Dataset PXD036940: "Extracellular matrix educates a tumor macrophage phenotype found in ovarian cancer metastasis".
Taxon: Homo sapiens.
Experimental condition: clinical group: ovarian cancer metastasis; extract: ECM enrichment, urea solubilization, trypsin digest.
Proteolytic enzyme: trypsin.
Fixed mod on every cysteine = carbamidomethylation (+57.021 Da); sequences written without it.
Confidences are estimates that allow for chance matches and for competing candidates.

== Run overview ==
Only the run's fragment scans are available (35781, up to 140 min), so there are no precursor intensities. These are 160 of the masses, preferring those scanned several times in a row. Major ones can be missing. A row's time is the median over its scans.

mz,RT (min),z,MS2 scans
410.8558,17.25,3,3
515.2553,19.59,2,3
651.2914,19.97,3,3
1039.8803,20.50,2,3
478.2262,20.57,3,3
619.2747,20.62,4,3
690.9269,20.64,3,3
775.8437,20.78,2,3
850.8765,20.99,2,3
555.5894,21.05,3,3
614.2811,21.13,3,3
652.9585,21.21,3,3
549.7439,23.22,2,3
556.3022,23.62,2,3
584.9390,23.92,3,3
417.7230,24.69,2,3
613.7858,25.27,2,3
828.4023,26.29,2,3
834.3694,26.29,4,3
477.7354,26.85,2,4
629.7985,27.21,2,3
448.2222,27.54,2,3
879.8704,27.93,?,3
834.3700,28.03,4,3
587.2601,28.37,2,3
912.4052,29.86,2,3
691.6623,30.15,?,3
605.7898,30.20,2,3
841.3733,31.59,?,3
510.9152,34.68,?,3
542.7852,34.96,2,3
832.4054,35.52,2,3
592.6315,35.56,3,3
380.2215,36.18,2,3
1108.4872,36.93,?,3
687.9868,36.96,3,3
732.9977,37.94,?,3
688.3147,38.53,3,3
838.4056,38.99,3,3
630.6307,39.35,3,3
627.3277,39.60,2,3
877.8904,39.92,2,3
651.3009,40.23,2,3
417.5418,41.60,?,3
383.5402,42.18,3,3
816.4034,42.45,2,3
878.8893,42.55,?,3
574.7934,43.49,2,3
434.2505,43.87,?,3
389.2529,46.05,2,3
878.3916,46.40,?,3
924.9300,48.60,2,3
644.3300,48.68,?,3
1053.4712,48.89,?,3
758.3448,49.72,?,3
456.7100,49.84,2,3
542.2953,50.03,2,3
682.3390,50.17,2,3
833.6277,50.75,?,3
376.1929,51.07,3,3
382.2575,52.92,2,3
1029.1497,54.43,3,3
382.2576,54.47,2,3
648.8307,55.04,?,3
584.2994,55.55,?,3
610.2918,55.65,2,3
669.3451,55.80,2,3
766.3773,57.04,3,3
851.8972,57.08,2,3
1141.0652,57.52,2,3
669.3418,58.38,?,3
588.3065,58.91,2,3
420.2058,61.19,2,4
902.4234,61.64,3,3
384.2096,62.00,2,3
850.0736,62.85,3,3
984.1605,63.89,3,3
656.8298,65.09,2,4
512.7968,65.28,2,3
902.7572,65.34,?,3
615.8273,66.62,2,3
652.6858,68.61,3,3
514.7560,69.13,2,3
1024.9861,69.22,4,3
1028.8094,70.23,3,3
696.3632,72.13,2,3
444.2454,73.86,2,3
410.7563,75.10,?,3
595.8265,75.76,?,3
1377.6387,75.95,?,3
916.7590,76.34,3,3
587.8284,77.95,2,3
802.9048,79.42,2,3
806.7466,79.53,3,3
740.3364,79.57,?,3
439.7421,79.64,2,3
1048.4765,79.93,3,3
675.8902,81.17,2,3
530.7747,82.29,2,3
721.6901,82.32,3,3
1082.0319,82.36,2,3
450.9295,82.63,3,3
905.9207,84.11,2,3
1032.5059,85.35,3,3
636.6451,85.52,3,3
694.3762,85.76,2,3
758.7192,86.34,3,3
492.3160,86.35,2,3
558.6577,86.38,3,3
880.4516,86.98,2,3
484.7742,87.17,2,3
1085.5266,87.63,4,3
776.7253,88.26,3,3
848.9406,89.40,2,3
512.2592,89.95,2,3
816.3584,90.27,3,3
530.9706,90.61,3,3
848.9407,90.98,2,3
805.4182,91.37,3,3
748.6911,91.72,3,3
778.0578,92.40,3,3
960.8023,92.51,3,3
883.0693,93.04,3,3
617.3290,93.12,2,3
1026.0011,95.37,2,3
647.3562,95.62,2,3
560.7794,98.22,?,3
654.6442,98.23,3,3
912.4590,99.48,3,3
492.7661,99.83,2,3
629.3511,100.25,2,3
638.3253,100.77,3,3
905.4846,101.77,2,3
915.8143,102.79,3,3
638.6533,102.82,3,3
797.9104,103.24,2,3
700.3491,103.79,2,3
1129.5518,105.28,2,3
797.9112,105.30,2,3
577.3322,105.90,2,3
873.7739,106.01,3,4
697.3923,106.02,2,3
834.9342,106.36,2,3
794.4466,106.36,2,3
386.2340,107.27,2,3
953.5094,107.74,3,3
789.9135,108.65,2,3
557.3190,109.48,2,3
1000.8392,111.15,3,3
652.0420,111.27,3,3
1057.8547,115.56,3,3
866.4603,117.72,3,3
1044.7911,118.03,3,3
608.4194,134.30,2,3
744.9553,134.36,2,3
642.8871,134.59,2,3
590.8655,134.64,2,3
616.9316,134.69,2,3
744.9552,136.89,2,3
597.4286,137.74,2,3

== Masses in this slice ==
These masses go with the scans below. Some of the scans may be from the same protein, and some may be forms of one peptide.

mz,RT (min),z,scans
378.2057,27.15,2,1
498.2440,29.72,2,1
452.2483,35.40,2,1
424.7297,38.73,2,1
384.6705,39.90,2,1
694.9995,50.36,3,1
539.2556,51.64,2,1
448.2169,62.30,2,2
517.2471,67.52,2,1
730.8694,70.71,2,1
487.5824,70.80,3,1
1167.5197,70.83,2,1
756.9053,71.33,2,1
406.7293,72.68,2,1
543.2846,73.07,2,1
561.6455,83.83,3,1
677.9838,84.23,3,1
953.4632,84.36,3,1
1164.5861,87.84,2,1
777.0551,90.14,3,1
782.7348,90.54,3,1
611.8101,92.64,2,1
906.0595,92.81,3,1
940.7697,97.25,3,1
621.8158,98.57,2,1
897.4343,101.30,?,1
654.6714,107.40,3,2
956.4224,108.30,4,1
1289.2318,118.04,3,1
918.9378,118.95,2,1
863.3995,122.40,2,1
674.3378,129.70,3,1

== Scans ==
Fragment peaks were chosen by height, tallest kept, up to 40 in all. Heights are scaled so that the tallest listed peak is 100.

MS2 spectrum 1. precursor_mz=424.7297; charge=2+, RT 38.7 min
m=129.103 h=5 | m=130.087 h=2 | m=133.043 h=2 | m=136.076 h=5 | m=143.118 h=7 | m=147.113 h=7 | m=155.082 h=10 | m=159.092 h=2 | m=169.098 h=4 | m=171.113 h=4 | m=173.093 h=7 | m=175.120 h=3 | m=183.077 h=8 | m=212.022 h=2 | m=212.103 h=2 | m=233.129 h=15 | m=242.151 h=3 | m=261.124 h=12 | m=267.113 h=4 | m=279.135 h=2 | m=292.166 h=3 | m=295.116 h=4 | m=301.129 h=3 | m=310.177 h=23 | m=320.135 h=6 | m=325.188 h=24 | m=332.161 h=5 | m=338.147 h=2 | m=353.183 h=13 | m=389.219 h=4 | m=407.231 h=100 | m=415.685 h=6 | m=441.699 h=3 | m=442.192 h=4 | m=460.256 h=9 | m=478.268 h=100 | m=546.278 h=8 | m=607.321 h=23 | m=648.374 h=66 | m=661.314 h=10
Fragment ions: 147.113 -> y1 +K | 310.177 -> y2 +Y | 407.231 -> y3 +P | 478.268 -> y4 +A | 648.374 -> y6 +GL | 129.103 -> y1-H2O | 130.087 -> y1-NH3 | 292.166 -> y2-H2O | 389.219 -> y3-H2O | 460.256 -> y4-H2O | 183.077 -> b2-H2O | 353.183 -> b4-H2O | 173.093 -> a2 | 143.118 -> int. GL-CO | 169.098 -> int. AP | 171.113 -> int. GL | 233.129 -> int. PY-CO | 242.151 -> int. AGL | 261.124 -> int. PY | 332.161 -> int. APY | 136.076 -> Imm-Y
Best match: EAGLAPYK
Certainty: 99%
Close rivals: none found
Protein: Lactotransferrin (LTF, P02788)

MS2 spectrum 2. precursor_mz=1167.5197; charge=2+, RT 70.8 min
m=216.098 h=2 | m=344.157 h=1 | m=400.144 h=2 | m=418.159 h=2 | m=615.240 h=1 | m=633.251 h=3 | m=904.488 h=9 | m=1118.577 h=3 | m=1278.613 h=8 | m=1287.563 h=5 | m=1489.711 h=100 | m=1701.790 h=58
Fragment ions: 904.488 -> y8 | 1118.577 -> y10 +VD | 1278.613 -> y11 +C | 1489.711 -> y13 +PN | 1701.790 -> y15 +PD | 216.098 -> b2 +SQ | 344.157 -> b3 +Q | 633.251 -> b6 +SSD | 615.240 -> b6-H2O | 418.159 -> int. QSSD
Best match: SQQSSDPDPNCVDRPVEGYLA
Certainty: 90%
Close rivals: none found
Protein: Lactotransferrin (LTF, P02788)

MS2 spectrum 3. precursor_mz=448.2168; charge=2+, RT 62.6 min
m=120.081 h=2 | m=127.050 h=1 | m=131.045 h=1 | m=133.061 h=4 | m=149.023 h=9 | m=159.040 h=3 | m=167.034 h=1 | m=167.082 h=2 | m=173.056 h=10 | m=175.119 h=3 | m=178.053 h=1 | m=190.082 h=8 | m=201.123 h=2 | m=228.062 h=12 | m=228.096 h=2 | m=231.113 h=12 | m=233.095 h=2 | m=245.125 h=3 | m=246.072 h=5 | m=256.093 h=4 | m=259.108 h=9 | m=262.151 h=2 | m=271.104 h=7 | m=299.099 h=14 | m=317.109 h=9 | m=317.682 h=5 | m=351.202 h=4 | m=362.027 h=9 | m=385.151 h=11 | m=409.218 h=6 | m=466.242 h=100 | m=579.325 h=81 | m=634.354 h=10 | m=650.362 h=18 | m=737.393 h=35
Fragment ions: 175.119 -> y1 +R | 262.151 -> y2 +S | 409.218 -> y3 +F | 466.242 -> y4 +G | 579.325 -> y5 +I | 650.362 -> y6 +A | 737.393 -> y7 +S | 159.040 -> b1 +(carb)-D | 246.072 -> b2 +S | 317.109 -> b3 +A | 245.125 -> y2-NH3 | 228.062 -> b2-H2O | 299.099 -> b3-H2O | 131.045 -> a1 | 120.081 -> Imm-F
Best match: (carb)-DSAIGFSR
Certainty: 90%
Close rivals: none found
Protein: Lactotransferrin (LTF, P02788)

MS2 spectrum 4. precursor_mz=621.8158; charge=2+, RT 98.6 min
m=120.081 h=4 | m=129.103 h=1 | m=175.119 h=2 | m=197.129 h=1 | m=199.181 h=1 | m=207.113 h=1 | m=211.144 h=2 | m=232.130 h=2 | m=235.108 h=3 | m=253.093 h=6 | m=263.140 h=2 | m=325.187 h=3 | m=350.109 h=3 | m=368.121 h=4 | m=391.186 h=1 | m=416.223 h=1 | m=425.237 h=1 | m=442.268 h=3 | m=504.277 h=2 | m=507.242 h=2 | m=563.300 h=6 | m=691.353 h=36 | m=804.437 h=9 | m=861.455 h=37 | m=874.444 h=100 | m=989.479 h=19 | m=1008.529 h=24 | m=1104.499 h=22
Fragment ions: 175.119 -> y1 +R | 416.223 -> y4 +SGP | 563.300 -> y5 +F | 691.353 -> y7 +GA | 804.437 -> y8 +L | 861.455 -> y9 +G | 1008.529 -> y10 +F | 235.108 -> b2 +FS | 207.113 -> a2 | 120.081 -> Imm-F
Best match: FSFGLGAFSGPR
Certainty: 99%
Close rivals: none found
Protein: Amine oxidase [copper-containing] 3 (AOC3, Q16853)

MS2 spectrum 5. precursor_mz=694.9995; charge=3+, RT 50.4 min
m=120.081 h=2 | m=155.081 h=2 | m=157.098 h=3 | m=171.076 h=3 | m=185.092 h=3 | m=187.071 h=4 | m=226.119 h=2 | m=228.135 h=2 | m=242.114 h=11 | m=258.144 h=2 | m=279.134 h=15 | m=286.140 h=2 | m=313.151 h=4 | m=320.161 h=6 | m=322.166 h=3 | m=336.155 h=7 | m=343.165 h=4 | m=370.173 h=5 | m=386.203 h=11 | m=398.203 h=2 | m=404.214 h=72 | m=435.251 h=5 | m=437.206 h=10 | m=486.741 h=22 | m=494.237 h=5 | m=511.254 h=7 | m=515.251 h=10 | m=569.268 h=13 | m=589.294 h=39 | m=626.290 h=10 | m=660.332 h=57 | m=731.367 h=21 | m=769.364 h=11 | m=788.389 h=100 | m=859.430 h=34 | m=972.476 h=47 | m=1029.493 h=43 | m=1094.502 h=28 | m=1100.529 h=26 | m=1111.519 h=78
Fragment ions: no assignments
Best match: unknown

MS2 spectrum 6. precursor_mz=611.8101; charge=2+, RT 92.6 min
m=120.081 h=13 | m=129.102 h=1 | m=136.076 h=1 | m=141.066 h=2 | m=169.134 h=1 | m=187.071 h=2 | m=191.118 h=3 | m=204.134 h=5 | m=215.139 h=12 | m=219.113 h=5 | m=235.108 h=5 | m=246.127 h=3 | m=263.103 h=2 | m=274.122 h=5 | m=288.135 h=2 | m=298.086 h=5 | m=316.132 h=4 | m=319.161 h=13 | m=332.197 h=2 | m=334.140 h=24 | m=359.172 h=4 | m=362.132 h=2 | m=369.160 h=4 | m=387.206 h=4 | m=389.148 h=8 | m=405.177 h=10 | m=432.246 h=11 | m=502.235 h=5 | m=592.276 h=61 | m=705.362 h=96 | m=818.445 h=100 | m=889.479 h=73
Fragment ions: 204.134 -> y2 +GK | 319.161 -> y3 +D | 432.246 -> y4 +L | 592.276 -> y5 +C | 705.362 -> y6 +L | 818.445 -> y7 +L | 889.479 -> y8 +A | 187.071 -> b2 +AD | 334.140 -> b3 +F | 405.177 -> b4 +A | 129.102 -> y1-H2O | 316.132 -> b3-H2O | 191.118 -> int. FA-CO | 219.113 -> int. FA | 235.108 -> int. DF-CO | 246.127 -> int. LC-CO | 263.103 -> int. DF | 274.122 -> int. LC | 332.197 -> int. FAL | 387.206 -> int. LLC | 389.148 -> int. CLD | 502.235 -> int. LCLD | 120.081 -> Imm-F
Best match: ADFALLCLDGK
Certainty: 99%
Close rivals: none found
Protein: Lactotransferrin (LTF, P02788)

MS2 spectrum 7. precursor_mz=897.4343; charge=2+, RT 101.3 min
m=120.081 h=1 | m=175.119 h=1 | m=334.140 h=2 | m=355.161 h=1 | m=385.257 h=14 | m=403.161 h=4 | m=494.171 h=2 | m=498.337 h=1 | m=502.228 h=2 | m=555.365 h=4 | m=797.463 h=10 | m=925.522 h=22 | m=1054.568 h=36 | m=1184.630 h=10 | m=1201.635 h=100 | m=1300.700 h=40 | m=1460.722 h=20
Fragment ions: 175.119 -> y1 +R | 385.257 -> y3 +PL | 498.337 -> y4 +L | 555.365 -> y5 +G | 797.463 -> y7 +NQ | 925.522 -> y8 +Q | 1054.568 -> y9 +E | 1201.635 -> y10 +F | 1300.700 -> y11 +V | 1460.722 -> y12 +C | 334.140 -> b3 +DAF | 494.171 -> b4 +C | 120.081 -> Imm-F
Best match: DAFCVFEQNQGLPLR
Certainty: 99%
Close rivals: none found
Protein: Amine oxidase [copper-containing] 3 (AOC3, Q16853)

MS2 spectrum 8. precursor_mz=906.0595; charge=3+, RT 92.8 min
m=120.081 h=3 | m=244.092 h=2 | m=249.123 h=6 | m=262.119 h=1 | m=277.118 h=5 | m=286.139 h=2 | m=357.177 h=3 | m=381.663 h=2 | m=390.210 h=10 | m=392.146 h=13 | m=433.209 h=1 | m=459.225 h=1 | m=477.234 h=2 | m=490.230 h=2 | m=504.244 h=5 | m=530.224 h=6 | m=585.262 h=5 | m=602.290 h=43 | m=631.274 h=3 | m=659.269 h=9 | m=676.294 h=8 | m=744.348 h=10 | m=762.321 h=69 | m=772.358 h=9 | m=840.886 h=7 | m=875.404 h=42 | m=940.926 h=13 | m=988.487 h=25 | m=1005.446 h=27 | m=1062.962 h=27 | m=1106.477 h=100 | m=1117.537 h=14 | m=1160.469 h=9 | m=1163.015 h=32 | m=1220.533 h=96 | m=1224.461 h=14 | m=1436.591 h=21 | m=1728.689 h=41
Fragment ions: 390.210 -> y3 +NTR | 602.290 -> y5 +PD | 762.321 -> y6 +C | 381.663 -> y6++ | 875.404 -> y7 +L | 988.487 -> y8 +L | 1117.537 -> y9 +E | 840.886 -> y13++ | 940.926 -> y15++ +AE | 1005.446 -> y16++ +E | 1062.962 -> y17++ +D | 1163.015 -> y19++ +LS | 1220.533 -> y20++ +D | 277.118 -> b2 +FE | 392.146 -> b3 +D | 1436.591 -> b12 | 1728.689 -> b14 +YE | 1106.477 -> b18++ | 585.262 -> y5-NH3 | 249.123 -> a2 | 530.224 -> int. ERDE | 120.081 -> Imm-F
Best match: FEDLSDEAERDEYELLCPDNTR
Certainty: 99%
Close rivals: none found
Protein: Lactotransferrin (LTF, P02788)

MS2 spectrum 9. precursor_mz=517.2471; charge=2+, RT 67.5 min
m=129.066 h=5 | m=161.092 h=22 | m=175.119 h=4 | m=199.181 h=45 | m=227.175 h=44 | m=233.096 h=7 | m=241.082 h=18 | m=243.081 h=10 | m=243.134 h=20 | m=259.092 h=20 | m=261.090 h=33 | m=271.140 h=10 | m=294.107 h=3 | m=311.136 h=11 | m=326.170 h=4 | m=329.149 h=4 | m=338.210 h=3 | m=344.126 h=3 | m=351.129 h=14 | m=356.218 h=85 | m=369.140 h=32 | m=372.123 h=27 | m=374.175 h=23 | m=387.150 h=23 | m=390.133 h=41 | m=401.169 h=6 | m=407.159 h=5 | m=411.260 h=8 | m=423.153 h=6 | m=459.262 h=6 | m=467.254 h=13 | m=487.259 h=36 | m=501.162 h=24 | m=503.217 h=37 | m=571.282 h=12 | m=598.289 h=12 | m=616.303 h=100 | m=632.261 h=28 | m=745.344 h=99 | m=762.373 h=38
Fragment ions: 161.092 -> y2 +AA | 227.175 -> b2 +LL | 356.218 -> b3 +E | 487.259 -> b4 +M | 616.303 -> b5 +E | 745.344 -> b6 +E | 271.140 -> y3-H2O | 401.169 -> y4-NH3 | 338.210 -> b3-H2O | 598.289 -> b5-H2O | 199.181 -> a2 | 459.262 -> a4 | 233.096 -> int. EM-CO | 241.082 -> int. EE-H2O | 243.081 -> int. EM-H2O | 243.134 -> int. LE | 259.092 -> int. EE | 261.090 -> int. EM | 369.140 -> int. EEQ-H2O | 372.123 -> int. EME-H2O | 374.175 -> int. LEM | 387.150 -> int. EEQ | 390.133 -> int. EME | 503.217 -> int. LEME
Best match: LLEMEEQAA
Certainty: 99%
Close rivals: none found
Protein: Amine oxidase [copper-containing] 3 (AOC3, Q16853)

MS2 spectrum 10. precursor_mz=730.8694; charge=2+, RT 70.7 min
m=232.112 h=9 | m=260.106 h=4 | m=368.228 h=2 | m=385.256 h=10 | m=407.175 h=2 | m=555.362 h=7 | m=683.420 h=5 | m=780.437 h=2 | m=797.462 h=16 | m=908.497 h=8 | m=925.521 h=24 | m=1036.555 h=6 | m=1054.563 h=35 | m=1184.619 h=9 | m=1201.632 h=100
Relative to scan 7, the neutral mass is about 333.13 Da lighter. Shared peaks include scan 7's y3, y5, y7, y8, y9 and y10.
Fragment ions: 385.256 -> y3 +PLR | 555.362 -> y5 +GL | 683.420 -> y6 +Q | 797.462 -> y7 +N | 925.521 -> y8 +Q | 1054.563 -> y9 +E | 1201.632 -> y10 +F | 260.106 -> b2 +CV | 407.175 -> b3 +F | 368.228 -> y3-NH3 | 780.437 -> y7-NH3 | 908.497 -> y8-NH3 | 1036.555 -> y9-H2O | 232.112 -> a2
Best match: CVFEQNQGLPLR
Certainty: 99%
Close rivals: none found
Protein: Amine oxidase [copper-containing] 3 (AOC3, Q16853)

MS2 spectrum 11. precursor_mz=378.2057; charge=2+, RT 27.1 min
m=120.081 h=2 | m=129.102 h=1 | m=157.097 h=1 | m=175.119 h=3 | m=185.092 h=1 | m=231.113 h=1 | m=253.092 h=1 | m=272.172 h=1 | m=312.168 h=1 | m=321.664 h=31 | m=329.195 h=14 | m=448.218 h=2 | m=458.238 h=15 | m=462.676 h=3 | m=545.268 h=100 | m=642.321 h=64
Fragment ions: 175.119 -> y1 +R | 272.172 -> y2 +P | 329.195 -> y3 +G | 458.238 -> y4 +E | 545.268 -> y5 +S | 642.321 -> y6 +P | 321.664 -> y6++ | 312.168 -> y3-NH3 | 157.097 -> int. PS-CO | 185.092 -> int. PS
Best match: LPSEGPR
Certainty: 99%
Close rivals: none found
Protein: Flavin reductase (NADPH) (BLVRB, P30043)

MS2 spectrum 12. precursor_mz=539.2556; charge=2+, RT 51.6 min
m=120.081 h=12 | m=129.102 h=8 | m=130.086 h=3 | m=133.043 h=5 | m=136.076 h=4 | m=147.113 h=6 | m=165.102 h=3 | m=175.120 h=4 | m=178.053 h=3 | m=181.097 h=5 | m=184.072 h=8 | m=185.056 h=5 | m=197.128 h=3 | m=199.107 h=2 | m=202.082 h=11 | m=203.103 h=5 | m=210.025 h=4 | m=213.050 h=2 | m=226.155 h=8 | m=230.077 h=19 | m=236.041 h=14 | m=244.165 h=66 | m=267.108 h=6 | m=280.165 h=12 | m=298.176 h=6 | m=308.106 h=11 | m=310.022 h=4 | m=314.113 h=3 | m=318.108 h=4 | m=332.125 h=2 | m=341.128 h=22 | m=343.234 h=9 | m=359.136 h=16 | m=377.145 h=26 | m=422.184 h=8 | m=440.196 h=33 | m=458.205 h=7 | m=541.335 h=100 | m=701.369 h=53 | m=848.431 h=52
Fragment ions: 147.113 -> y1 +K | 244.165 -> y2 +P | 343.234 -> y3 +V | 541.335 -> y5 +PT | 701.369 -> y6 +C | 848.431 -> y7 +F | 230.077 -> b2 +ND | 377.145 -> b3 +F | 129.102 -> y1-H2O | 130.086 -> y1-NH3 | 226.155 -> y2-H2O | 213.050 -> b2-NH3 | 359.136 -> b3-H2O | 202.082 -> a2 | 181.097 -> int. PT-H2O | 197.128 -> int. VP | 199.107 -> int. PT | 280.165 -> int. PTV-H2O | 298.176 -> int. PTV | 308.106 -> int. FC | 458.205 -> int. CPTV | 120.081 -> Imm-F | 133.043 -> Imm-C(cam)
Best match: NDFCPTVPK
Certainty: 99%
Close rivals: none found
Protein: Asporin (ASPN, Q9BXN1)

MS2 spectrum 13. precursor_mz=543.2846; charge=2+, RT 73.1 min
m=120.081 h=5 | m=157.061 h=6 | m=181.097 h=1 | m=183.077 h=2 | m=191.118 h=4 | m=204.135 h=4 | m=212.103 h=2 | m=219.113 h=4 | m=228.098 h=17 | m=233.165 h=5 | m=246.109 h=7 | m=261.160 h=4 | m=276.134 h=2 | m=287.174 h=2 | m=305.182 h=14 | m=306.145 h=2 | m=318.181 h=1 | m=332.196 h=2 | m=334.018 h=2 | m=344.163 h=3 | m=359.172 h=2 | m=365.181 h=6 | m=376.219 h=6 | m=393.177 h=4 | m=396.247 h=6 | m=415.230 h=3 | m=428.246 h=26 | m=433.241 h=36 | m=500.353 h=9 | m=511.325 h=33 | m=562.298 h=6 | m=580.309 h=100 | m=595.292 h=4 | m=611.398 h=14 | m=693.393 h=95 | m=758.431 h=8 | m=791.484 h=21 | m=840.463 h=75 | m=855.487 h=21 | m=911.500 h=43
Fragment ions: 204.135 -> y2 +GK | 305.182 -> y3 +T | 376.219 -> y4 +A | 433.241 -> y5 +G | 580.309 -> y6 +F | 693.393 -> y7 +L | 840.463 -> y8 +F | 911.500 -> y9 +A | 246.109 -> b3 +SSA | 393.177 -> b4 +F | 287.174 -> y3-H2O | 415.230 -> y5-H2O | 562.298 -> y6-H2O | 157.061 -> b2-H2O | 228.098 -> b3-H2O | 365.181 -> a4 | 191.118 -> int. AF-CO | 219.113 -> int. AF | 233.165 -> int. FL-CO | 261.160 -> int. FL | 276.134 -> int. FGA | 306.145 -> int. SAF | 318.181 -> int. LFG | 332.196 -> int. AFL | 120.081 -> Imm-F
Best match: SSAFLFGATGK
Certainty: 99%
Close rivals: none found
Protein: Amine oxidase [copper-containing] 3 (AOC3, Q16853)

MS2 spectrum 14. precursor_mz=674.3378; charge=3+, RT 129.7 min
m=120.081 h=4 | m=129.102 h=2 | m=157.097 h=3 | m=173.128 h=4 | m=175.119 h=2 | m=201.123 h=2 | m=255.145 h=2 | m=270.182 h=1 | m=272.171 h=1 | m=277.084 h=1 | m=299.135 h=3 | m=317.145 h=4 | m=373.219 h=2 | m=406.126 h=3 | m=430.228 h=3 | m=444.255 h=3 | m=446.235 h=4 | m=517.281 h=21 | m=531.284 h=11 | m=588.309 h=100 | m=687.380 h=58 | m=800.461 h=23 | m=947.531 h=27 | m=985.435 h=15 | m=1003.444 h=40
Fragment ions: 175.119 -> y1 +R | 272.171 -> y2 +P | 373.219 -> y3 +T | 444.255 -> y4 +A | 531.284 -> y5 +S | 588.309 -> y6 +G | 687.380 -> y7 +V | 800.461 -> y8 +L | 947.531 -> y9 +F | 157.097 -> b1 +(carb)-L | 270.182 -> b2 +L | 1003.444 -> b8 | 255.145 -> y2-NH3 | 985.435 -> b8-H2O | 129.102 -> a1 | 277.084 -> int. EM(ox) | 317.145 -> int. GSAT | 406.126 -> int. EM(ox)E | 120.081 -> Imm-F
Best match: (carb)-LLEM(ox)EEQAAFLVGSATPR
Certainty: 90%
Close rivals: none found
Protein: Amine oxidase [copper-containing] 3 (AOC3, Q16853)

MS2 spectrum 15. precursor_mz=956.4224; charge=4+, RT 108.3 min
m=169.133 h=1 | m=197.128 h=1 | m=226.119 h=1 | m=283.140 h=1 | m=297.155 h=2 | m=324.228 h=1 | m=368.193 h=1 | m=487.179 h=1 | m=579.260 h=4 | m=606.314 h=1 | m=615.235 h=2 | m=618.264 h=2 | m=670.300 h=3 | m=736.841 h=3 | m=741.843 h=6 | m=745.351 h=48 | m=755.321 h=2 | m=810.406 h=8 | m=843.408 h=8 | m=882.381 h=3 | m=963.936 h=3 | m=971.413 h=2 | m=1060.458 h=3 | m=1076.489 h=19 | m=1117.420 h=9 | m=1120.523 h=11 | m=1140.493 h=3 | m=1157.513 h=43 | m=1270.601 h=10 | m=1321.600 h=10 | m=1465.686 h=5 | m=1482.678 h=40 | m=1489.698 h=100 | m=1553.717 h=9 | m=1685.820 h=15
Fragment ions: 618.264 -> y6 | 755.321 -> y7 +H | 1060.458 -> y10 +AFS | 1157.513 -> y11 +P | 579.260 -> y11++ | 1270.601 -> y12 +L | 1482.678 -> y14 +PD | 741.843 -> y14++ | 1553.717 -> y15 +A | 963.936 -> y19++ | 1076.489 -> y21++ +PQ | 487.179 -> b5 | 615.235 -> b7 +GA | 1117.420 -> b11 | 971.413 -> y9-H2O | 1140.493 -> y11-NH3 | 226.119 -> int. PQ | 297.155 -> int. PQA | 368.193 -> int. PQAA
Best match: GDQDAGACEVNPLACLPQAAACAPDLPAFSHGGFSHN
Certainty: 90%
Close rivals: none found
Protein: Amine oxidase [copper-containing] 3 (AOC3, Q16853)

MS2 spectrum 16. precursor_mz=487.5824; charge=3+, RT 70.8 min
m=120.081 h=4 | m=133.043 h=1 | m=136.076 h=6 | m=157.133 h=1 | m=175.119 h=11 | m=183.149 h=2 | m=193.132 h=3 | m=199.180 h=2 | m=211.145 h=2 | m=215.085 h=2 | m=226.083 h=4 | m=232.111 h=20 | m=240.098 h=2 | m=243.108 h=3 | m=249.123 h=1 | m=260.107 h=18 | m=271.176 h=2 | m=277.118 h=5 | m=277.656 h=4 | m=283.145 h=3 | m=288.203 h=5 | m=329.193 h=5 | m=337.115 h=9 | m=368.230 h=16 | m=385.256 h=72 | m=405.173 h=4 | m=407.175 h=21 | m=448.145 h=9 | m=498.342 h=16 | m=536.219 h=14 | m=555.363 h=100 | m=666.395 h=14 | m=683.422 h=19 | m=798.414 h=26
The same neutral mass as scan 10, in a different charge state and at about the same time. The peaks in common include that scan's b2, b3, y3, y5 and y6.
Fragment ions: 175.119 -> y1 +R | 288.203 -> y2 +L | 385.256 -> y3 +P | 193.132 -> y3++ | 498.342 -> y4 +L | 555.363 -> y5 +G | 683.422 -> y6 +Q | 260.107 -> b2 +CV | 407.175 -> b3 +F | 536.219 -> b4 +E | 271.176 -> y2-NH3 | 368.230 -> y3-NH3 | 666.395 -> y6-NH3 | 133.043 -> a1 | 232.111 -> a2 | 183.149 -> int. LP-CO | 211.145 -> int. LP | 243.108 -> int. QN | 249.123 -> int. FE-CO | 277.118 -> int. FE | 120.081 -> Imm-F
Best match: CVFEQNQGLPLR
Certainty: 99%
Close rivals: none found
Protein: Amine oxidase [copper-containing] 3 (AOC3, Q16853)

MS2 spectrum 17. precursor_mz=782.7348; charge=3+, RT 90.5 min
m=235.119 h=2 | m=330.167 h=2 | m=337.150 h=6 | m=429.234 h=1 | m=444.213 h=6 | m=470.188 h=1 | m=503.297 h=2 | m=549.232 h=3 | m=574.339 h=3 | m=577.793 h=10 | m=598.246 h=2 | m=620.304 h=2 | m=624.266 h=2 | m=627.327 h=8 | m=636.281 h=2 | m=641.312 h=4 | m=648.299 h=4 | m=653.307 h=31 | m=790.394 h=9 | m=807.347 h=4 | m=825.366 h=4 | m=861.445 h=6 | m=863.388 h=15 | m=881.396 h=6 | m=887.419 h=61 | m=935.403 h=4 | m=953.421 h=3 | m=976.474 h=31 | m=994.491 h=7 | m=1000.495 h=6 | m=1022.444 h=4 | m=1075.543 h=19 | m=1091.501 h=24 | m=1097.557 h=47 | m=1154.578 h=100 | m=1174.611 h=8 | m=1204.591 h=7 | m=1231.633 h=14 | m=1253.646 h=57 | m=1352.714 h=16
Fragment ions: 653.307 -> y5 | 887.419 -> y7 +PH | 444.213 -> y7++ | 1000.495 -> y8 +L | 1097.557 -> y9 +P | 1154.578 -> y10 +G | 577.793 -> y10++ | 1253.646 -> y11 +V | 627.327 -> y11++ | 1352.714 -> y12 +V | 881.396 -> b8 | 994.491 -> b9 +L | 636.281 -> y5-NH3 | 337.150 -> b3-NH3 | 549.232 -> b5-NH3 | 648.299 -> b6-NH3 | 863.388 -> b8-H2O | 976.474 -> b9-H2O | 1075.543 -> b10-H2O | 1174.611 -> b11-H2O | 1231.633 -> b12-H2O | 235.119 -> int. PH | 330.167 -> int. SEL | 429.234 -> int. VSEL | 641.312 -> int. PN(deam)VSEL
Best match: QPQPN(deam)VSELVVGPLPHPSYMR
Certainty: 55%
Close rivals: QPQ(deam)PNVSELVVGPLPHPSYMR (25%); Q(deam)PQPNVSELVVGPLPHPSYMR (10%)
Protein: Amine oxidase [copper-containing] 3 (AOC3, Q16853) (or a close relative)

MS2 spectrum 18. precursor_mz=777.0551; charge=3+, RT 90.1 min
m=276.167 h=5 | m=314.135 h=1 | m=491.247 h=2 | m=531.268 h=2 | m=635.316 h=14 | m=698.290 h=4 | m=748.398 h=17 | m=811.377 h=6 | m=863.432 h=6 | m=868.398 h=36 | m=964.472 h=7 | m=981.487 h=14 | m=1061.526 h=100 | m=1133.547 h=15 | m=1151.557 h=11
Fragment ions: 276.167 -> y2 +TR | 635.316 -> y5 +PFD | 748.398 -> y6 +I | 863.432 -> y7 +N(deam) | 964.472 -> y8 +T | 1061.526 -> y9 +P | 531.268 -> y9++ | 698.290 -> b6 | 811.377 -> b7 +L | 868.398 -> b8 +G | 981.487 -> b9 +L | 491.247 -> b9++ | 1151.557 -> b11-H2O | 314.135 -> int. PTN(deam)
Best match: VVHCSDLGLTSVPTN(deam)IPFDTR
Certainty: 99%
Close rivals: none found
Protein: Asporin (ASPN, Q9BXN1)

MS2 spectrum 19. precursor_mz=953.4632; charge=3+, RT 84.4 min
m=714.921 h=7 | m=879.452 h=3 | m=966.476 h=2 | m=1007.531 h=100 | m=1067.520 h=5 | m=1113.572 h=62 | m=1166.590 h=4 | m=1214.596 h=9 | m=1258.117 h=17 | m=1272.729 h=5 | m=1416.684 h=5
Fragment ions: 1272.729 -> y12 | 714.921 -> y13++ +R | 1007.531 -> y18++ | 1113.572 -> y20++ +PD | 1214.596 -> y22++ +SD | 1258.117 -> y23++ +S
Best match: SQQSSDPDPNCVDRPVEGYLAVAVVR
Certainty: 60%
Close rivals: none found
Protein: Lactotransferrin (LTF, P02788), if the peptide is right

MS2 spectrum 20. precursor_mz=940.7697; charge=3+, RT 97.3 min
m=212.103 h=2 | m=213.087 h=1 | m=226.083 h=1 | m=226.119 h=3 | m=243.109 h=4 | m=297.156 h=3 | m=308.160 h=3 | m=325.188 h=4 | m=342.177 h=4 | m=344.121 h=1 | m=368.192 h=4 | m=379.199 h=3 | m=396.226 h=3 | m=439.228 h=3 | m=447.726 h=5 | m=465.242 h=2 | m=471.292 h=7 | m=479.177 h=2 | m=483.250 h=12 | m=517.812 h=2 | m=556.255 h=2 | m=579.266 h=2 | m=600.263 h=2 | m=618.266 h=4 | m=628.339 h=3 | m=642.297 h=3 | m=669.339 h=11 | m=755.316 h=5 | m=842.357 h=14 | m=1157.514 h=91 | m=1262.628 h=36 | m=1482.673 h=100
Compared with scan 15, this peptide measures about 1002.37 Da lighter. Recurring here: that scan's y6, y7, y11, y11++ and y14.
Fragment ions: 618.266 -> y6 | 755.316 -> y7 +H | 842.357 -> y8 +S | 1157.514 -> y11 +PAF | 579.266 -> y11++ | 1482.673 -> y14 +PDL | 212.103 -> b2 +NP | 325.188 -> b3 +L | 396.226 -> b4 +A | 556.255 -> b5 +C | 669.339 -> b6 +L | 308.160 -> b3-NH3 | 379.199 -> b4-NH3 | 213.087 -> int. PD | 226.119 -> int. PQ | 297.156 -> int. PQA | 342.177 -> int. QAAA | 368.192 -> int. PQAA | 439.228 -> int. PQAAA
Best match: NPLACLPQAAACAPDLPAFSHGGFSHN
Certainty: 90%
Close rivals: none found
Protein: Amine oxidase [copper-containing] 3 (AOC3, Q16853)

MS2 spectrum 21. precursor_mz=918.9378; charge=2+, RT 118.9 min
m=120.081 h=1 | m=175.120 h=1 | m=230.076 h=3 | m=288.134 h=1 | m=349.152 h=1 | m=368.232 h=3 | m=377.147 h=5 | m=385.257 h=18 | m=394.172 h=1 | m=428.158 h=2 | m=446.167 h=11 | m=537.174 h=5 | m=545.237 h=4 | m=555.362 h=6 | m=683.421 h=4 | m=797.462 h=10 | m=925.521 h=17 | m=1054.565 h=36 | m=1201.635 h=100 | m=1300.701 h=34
Against scan 7, this peptide measures about 43.01 Da heavier. Recurring here: that scan's y1, y3, y5, y7, y8, y9, y10 and y11. Moved by the same mass: scan 7's b3 to 377.147, b4 to 537.174.
Fragment ions: 175.120 -> y1 +R | 385.257 -> y3 +PL | 555.362 -> y5 +GL | 683.421 -> y6 +Q | 797.462 -> y7 +N | 925.521 -> y8 +Q | 1054.565 -> y9 +E | 1201.635 -> y10 +F | 1300.701 -> y11 +V | 230.076 -> b2 +(carb)-DA | 377.147 -> b3 +F | 537.174 -> b4 +C | 368.232 -> y3-NH3 | 349.152 -> a3 | 120.081 -> Imm-F
Best match: (carb)-DAFCVFEQNQGLPLR
Certainty: 80%
Close rivals: none found
Protein: Amine oxidase [copper-containing] 3 (AOC3, Q16853), if the peptide is right

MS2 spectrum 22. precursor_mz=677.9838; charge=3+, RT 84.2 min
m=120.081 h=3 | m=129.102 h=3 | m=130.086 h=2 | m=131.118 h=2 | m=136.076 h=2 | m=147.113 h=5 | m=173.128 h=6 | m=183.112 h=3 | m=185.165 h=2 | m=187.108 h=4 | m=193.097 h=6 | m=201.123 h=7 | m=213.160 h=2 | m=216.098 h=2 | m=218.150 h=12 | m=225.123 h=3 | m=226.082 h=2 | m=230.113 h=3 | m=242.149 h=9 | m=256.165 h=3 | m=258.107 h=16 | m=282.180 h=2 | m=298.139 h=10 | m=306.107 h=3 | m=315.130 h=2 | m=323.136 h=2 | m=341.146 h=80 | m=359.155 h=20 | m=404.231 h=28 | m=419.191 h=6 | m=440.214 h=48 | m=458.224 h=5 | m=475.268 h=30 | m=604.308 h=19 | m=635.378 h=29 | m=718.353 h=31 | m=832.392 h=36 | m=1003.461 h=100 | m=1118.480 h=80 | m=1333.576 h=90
Fragment ions: 147.113 -> y1 +K | 218.150 -> y2 +A | 404.231 -> y3 +W | 475.268 -> y4 +A | 604.308 -> y5 +E | 718.353 -> y6 +N | 832.392 -> y7 +N | 1003.461 -> y9 +GN | 1118.480 -> y10 +D | 1333.576 -> y12 +NT | 258.107 -> b2 +(carb)-DV | 359.155 -> b3 +T | 458.224 -> b4 +V | 129.102 -> y1-H2O | 130.086 -> y1-NH3 | 201.123 -> y2-NH3 | 341.146 -> b3-H2O | 440.214 -> b4-H2O | 230.113 -> a2 | 185.165 -> int. VL-CO | 213.160 -> int. VL | 216.098 -> int. NT | 242.149 -> int. LQ | 315.130 -> int. NEA
Best match: (carb)-DVTVLQNTDGNNNEAWAK
Certainty: 75%
Close rivals: none found
Protein: Lactotransferrin (LTF, P02788), if the peptide is right

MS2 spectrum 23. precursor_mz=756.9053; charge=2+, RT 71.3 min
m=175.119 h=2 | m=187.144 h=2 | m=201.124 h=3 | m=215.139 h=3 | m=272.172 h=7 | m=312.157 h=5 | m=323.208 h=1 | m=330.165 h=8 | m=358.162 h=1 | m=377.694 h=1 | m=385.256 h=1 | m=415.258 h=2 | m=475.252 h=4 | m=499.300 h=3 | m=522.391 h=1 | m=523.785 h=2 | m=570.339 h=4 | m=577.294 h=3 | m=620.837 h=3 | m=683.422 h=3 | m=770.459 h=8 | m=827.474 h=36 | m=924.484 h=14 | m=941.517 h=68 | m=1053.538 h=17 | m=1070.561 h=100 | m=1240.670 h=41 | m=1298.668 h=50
Fragment ions: 175.119 -> y1 +R | 272.172 -> y2 +P | 385.256 -> y3 +I | 499.300 -> y4 +N | 570.339 -> y5 +A | 683.422 -> y6 +L | 770.459 -> y7 +S | 827.474 -> y8 +G | 941.517 -> y9 +N | 1070.561 -> y10 +E | 1298.668 -> y12 +DI | 215.139 -> b2 +IT | 330.165 -> b3 +D | 924.484 -> y9-NH3 | 1053.538 -> y10-NH3 | 312.157 -> b3-H2O | 187.144 -> a2 | 201.124 -> int. SL | 358.162 -> int. DIE
Best match: ITDIENGSLANIPR
Certainty: 99%
Close rivals: none found
Protein: Asporin (ASPN, Q9BXN1)

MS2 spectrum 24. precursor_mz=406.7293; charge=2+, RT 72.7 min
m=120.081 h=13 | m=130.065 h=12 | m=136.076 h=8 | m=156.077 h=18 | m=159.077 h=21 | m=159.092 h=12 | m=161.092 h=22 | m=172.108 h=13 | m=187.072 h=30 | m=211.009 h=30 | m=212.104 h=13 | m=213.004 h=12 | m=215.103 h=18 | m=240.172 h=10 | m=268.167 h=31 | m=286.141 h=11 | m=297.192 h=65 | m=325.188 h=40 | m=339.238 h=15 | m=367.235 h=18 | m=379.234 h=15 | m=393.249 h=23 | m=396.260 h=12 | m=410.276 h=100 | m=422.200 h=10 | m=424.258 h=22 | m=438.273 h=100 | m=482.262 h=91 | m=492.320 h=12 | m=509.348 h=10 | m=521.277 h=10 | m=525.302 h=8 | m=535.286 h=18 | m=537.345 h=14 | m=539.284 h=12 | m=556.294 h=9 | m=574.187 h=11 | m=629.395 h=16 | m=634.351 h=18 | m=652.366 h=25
Fragment ions: 161.092 -> y2 +AA | 268.167 -> b3 +LGP | 325.188 -> b4 +G | 438.273 -> b5 +L | 537.345 -> b6 +V | 652.366 -> b7 +D | 240.172 -> a3 | 297.192 -> a4 | 410.276 -> a5 | 509.348 -> a6 | 212.104 -> int. GPG | 286.141 -> int. VDA | 367.235 -> int. PGLV | 482.262 -> int. PGLVD
Best match: LGPGLVDAA
Certainty: 95%
Close rivals: none found
Protein: Amine oxidase [copper-containing] 3 (AOC3, Q16853) (or a close relative)

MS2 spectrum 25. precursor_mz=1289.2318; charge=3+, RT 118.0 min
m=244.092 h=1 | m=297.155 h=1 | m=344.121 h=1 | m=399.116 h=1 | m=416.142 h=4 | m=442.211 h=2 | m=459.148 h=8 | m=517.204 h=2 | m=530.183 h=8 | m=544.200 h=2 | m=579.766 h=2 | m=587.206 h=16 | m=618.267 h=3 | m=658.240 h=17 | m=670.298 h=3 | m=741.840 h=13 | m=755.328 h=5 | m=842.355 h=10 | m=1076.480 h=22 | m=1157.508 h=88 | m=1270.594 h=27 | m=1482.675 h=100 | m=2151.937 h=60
Fragment ions: 618.267 -> y6 | 755.328 -> y7 +H | 842.355 -> y8 +S | 1157.508 -> y11 +PAF | 1270.594 -> y12 +L | 1482.675 -> y14 +PD | 741.840 -> y14++ | 2151.937 -> y21 | 1076.480 -> y21++ | 344.121 -> b3 +(carb)-GDQ | 459.148 -> b4 +D | 530.183 -> b5 +A | 587.206 -> b6 +G | 658.240 -> b7 +A | 244.092 -> int. DQ | 297.155 -> int. PQA | 442.211 -> int. PLAC
Best match: (carb)-GDQDAGACEVNPLACLPQAAACAPDLPAFSHGGFSHN
Certainty: 40%
Close rivals: none found
Protein: Amine oxidase [copper-containing] 3 (AOC3, Q16853), if the peptide is right

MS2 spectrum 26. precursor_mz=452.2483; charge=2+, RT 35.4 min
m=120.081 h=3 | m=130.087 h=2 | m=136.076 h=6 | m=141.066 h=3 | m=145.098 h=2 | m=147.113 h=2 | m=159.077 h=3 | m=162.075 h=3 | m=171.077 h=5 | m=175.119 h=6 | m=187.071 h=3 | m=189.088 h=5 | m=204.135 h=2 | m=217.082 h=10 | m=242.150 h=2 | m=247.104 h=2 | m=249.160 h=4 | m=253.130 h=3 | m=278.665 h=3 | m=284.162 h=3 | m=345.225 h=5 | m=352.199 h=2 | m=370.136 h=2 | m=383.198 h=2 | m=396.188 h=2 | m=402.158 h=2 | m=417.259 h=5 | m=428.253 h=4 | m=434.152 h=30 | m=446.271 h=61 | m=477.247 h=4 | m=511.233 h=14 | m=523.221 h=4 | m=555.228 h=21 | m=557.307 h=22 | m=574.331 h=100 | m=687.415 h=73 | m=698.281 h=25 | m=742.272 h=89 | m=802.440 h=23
Fragment ions: 175.119 -> y1 +R | 345.225 -> y3 +AV | 446.271 -> y4 +T | 574.331 -> y5 +Q | 687.415 -> y6 +I | 802.440 -> y7 +D | 217.082 -> b2 +TD | 557.307 -> y5-NH3 | 278.665 -> y5-H2O++ | 189.088 -> a2 | 242.150 -> int. IQ
Best match: TDIQTAVR
Certainty: 99%
Close rivals: none found
Protein: Prosaposin (PSAP, P07602)

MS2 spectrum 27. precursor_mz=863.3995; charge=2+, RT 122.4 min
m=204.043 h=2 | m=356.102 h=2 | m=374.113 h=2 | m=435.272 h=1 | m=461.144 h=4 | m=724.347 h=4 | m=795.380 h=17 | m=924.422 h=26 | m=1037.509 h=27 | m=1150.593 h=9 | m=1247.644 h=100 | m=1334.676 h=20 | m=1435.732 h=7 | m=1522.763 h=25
Fragment ions: 435.272 -> y3 +FLR | 724.347 -> y5 +CE | 795.380 -> y6 +A | 924.422 -> y7 +E | 1037.509 -> y8 +L | 1150.593 -> y9 +L | 1247.644 -> y10 +P | 1334.676 -> y11 +S | 1435.732 -> y12 +T | 1522.763 -> y13 +S | 204.043 -> b1 +(carb)-C | 374.113 -> b3-H2O | 461.144 -> b4-H2O
Best match: (carb)-CSTSPLLEACEFLR
Certainty: 90%
Close rivals: none found
Protein: Lactotransferrin (LTF, P02788)

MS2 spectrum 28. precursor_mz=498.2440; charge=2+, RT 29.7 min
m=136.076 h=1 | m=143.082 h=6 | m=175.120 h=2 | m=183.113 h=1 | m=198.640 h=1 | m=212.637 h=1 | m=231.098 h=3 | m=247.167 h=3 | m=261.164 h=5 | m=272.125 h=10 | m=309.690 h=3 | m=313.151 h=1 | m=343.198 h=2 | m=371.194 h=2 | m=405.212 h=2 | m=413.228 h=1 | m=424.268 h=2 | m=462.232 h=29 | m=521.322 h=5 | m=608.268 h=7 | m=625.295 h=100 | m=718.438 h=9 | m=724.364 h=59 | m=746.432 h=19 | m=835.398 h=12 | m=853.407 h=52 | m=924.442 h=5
Fragment ions: 175.120 -> y1 +R | 405.212 -> y3 +TE | 462.232 -> y4 +G | 625.295 -> y5 +Y | 313.151 -> y5++ | 724.364 -> y6 +V | 853.407 -> y7 +E | 924.442 -> y8 +A | 143.082 -> b2 +AA | 272.125 -> b3 +E | 371.194 -> b4 +V | 608.268 -> y5-NH3 | 835.398 -> y7-H2O | 343.198 -> a4 | 231.098 -> int. TE | 136.076 -> Imm-Y
Best match: AAEVYGTER
Certainty: 99%
Close rivals: none found
Protein: Lactotransferrin (LTF, P02788)

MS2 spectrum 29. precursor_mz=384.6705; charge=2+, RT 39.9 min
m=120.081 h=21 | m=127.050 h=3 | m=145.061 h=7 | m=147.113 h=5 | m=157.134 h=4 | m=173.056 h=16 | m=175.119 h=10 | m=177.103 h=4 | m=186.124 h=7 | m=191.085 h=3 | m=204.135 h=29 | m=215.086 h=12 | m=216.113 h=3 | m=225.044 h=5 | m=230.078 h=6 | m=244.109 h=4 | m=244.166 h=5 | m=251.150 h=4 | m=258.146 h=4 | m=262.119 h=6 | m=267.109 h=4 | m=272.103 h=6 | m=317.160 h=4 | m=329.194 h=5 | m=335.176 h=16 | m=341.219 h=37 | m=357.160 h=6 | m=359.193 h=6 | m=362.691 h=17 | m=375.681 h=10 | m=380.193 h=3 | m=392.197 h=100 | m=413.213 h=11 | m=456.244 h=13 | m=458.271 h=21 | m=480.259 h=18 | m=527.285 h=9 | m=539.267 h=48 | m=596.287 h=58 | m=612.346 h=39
Fragment ions: 147.113 -> y1 +K | 204.135 -> y2 +G | 335.176 -> y3 +M | 392.197 -> y4 +G | 539.267 -> y5 +F | 596.287 -> y6 +G | 173.056 -> b2 +DG | 230.078 -> b3 +G | 186.124 -> y2-H2O | 145.061 -> a2 | 262.119 -> int. GGF | 120.081 -> Imm-F
Best match: DGGFGMGK
Certainty: 99%
Close rivals: none found
Protein: Amine oxidase [copper-containing] 3 (AOC3, Q16853)

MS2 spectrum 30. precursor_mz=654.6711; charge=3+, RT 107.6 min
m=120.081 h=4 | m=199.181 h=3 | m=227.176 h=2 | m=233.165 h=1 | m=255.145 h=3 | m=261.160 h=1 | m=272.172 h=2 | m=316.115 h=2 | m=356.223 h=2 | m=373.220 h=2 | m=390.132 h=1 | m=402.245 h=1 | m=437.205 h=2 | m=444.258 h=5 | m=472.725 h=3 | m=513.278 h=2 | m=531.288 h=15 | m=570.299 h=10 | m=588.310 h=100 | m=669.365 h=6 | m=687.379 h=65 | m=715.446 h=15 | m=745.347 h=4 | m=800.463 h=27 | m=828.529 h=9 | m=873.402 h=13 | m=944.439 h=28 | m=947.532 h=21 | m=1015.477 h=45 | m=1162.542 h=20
Compared with scan 14, this peptide measures about 59.00 Da lighter. Shared peaks include that scan's y2, y3, y4, y5, y6, y7, y8 and y9. Shifted by that mass: scan 14's b8 to 944.439.
Fragment ions: 272.172 -> y2 +PR | 373.220 -> y3 +T | 444.258 -> y4 +A | 531.288 -> y5 +S | 588.310 -> y6 +G | 687.379 -> y7 +V | 800.463 -> y8 +L | 947.532 -> y9 +F | 227.176 -> b2 +LL | 745.347 -> b6 | 873.402 -> b7 +Q | 944.439 -> b8 +A | 1015.477 -> b9 +A | 1162.542 -> b10 +F | 255.145 -> y2-NH3 | 513.278 -> y5-H2O | 570.299 -> y6-H2O | 669.365 -> y7-H2O | 199.181 -> a2 | 233.165 -> int. FL-CO | 261.160 -> int. FL | 390.132 -> int. EME | 120.081 -> Imm-F
Best match: LLEMEEQAAFLVGSATPR
Certainty: 99%
Close rivals: none found
Protein: Amine oxidase [copper-containing] 3 (AOC3, Q16853)

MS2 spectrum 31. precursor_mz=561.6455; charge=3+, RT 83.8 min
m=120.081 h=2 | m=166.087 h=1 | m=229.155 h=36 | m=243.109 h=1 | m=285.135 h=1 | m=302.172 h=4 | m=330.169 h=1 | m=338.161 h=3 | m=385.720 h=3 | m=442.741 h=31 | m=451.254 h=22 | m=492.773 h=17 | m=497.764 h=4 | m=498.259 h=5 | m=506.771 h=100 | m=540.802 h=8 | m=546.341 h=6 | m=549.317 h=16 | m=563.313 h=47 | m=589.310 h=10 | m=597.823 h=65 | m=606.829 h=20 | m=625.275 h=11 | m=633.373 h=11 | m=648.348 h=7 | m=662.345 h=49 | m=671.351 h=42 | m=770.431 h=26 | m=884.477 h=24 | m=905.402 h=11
Fragment ions: 229.155 -> y2 +PL | 546.341 -> b4 | 633.373 -> b5 +S | 770.431 -> b6 +H | 385.720 -> b6++ | 884.477 -> b7 +N | 442.741 -> b7++ | 506.771 -> b8++ +Q | 563.313 -> b9++ +L | 606.829 -> b10++ +S | 671.351 -> b11++ +E | 497.764 -> b8-H2O++ | 498.259 -> b8-NH3++ | 597.823 -> b10-H2O++ | 662.345 -> b11-H2O++ | 243.109 -> int. NQ | 330.169 -> int. LSE
Best match: RLYLSHNQLSEIPL
Certainty: 99%
Close rivals: none found
Protein: Asporin (ASPN, Q9BXN1)

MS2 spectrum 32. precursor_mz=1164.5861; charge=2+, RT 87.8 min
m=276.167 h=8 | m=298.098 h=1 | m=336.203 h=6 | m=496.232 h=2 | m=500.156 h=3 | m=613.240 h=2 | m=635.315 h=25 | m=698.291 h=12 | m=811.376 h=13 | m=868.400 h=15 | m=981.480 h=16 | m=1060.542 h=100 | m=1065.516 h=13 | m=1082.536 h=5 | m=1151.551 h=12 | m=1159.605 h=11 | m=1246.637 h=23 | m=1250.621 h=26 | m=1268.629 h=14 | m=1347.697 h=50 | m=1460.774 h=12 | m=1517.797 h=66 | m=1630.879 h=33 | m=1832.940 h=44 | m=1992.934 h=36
Relative to scan 18, the neutral mass is about 0.99 Da lighter. The peaks in common include scan 18's b6, b7, b8, b9, y2 and y5. Moved by the same mass: scan 18's y9 to 1060.542.
Fragment ions: 276.167 -> y2 +TR | 635.315 -> y5 +PFD | 1060.542 -> y9 | 1159.605 -> y10 +V | 1246.637 -> y11 +S | 1347.697 -> y12 +T | 1460.774 -> y13 +L | 1517.797 -> y14 +G | 1630.879 -> y15 +L | 1832.940 -> y17 +SD | 1065.516 -> y19++ +HC | 336.203 -> b3 +VVH | 496.232 -> b4 +C | 698.291 -> b6 +SD | 811.376 -> b7 +L | 868.400 -> b8 +G | 981.480 -> b9 +L | 1082.536 -> b10 +T | 1268.629 -> b12 +SV | 1151.551 -> b11-H2O | 1250.621 -> b12-H2O | 298.098 -> int. HC | 500.156 -> int. HCSD
Best match: VVHCSDLGLTSVPTNIPFDTR
Certainty: 99%
Close rivals: none found
Protein: Asporin (ASPN, Q9BXN1)

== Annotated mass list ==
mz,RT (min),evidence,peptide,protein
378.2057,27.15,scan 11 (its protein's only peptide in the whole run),LPSEGPR,BLVRB (rests on one peptide)
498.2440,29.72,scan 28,AAEVYGTER,LTF
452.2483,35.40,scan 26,TDIQTAVR,PSAP
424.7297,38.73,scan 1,EAGLAPYK,LTF
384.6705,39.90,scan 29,DGGFGMGK,AOC3
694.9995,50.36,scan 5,not assigned,-
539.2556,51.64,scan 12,NDFCPTVPK,ASPN
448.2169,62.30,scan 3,(carb)-DSAIGFSR,LTF
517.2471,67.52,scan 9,LLEMEEQAA,AOC3
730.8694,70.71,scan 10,CVFEQNQGLPLR,AOC3
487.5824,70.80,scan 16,CVFEQNQGLPLR,AOC3
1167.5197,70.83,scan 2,SQQSSDPDPNCVDRPVEGYLA,LTF
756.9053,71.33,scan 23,ITDIENGSLANIPR,ASPN
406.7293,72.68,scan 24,LGPGLVDAA,AOC3 (or a close relative)
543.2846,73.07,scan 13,SSAFLFGATGK,AOC3
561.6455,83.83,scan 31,RLYLSHNQLSEIPL,ASPN
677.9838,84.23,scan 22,(carb)-DVTVLQNTDGNNNEAWAK (uncertain),"LTF, if the peptide is right"
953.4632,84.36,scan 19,SQQSSDPDPNCVDRPVEGYLAVAVVR (uncertain),"LTF, if the peptide is right"
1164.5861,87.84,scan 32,VVHCSDLGLTSVPTNIPFDTR,ASPN
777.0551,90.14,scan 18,VVHCSDLGLTSVPTN(deam)IPFDTR,ASPN
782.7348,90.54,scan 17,QPQPN(deam)VSELVVGPLPHPSYMR (uncertain),AOC3 (or a close relative)
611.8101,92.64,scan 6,ADFALLCLDGK,LTF
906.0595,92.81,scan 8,FEDLSDEAERDEYELLCPDNTR,LTF
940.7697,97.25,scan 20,NPLACLPQAAACAPDLPAFSHGGFSHN,AOC3
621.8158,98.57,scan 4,FSFGLGAFSGPR,AOC3
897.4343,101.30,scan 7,DAFCVFEQNQGLPLR,AOC3
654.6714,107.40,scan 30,LLEMEEQAAFLVGSATPR,AOC3
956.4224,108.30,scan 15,GDQDAGACEVNPLACLPQAAACAPDLPAFSHGGFSHN,AOC3
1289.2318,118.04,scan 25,(carb)-GDQDAGACEVNPLACLPQAAACAPDLPAFSHGGFSHN (only a guess),"AOC3, if the peptide is right"
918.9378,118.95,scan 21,(carb)-DAFCVFEQNQGLPLR (uncertain),"AOC3, if the peptide is right"
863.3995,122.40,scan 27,(carb)-CSTSPLLEACEFLR,LTF
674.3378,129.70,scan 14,(carb)-LLEM(ox)EEQAAFLVGSATPR,AOC3

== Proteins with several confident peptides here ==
- Scans 1, 2, 3, 6, 8, 27 and 28: 7 peptides of Lactotransferrin (LTF, P02788). These scans cover residues 85-92, 97-105, 234-255, 321-328, 436-456, 588-598 and 696-709 of its 710 residues. Scans 19 and 22 may belong here too.
- Scans 4, 7, 9, 10, 13, 14, 15, 16, 17, 20, 24, 29 and 30: 11 peptides of Amine oxidase [copper-containing] 3 (AOC3, Q16853). These scans cover residues 79-87, 133-153, 337-348, 386-393, 427-441, 496-506, 568-585 and 727-763 of its 763 residues. 2 of the peptides could also come from a close relative. Scans 21 and 25 may belong here too.
- Scans 12, 18, 23, 31 and 32: 4 peptides of Asporin (ASPN, Q9BXN1). These scans cover residues 85-105, 154-167, 277-290 and 330-338 of its 380 residues.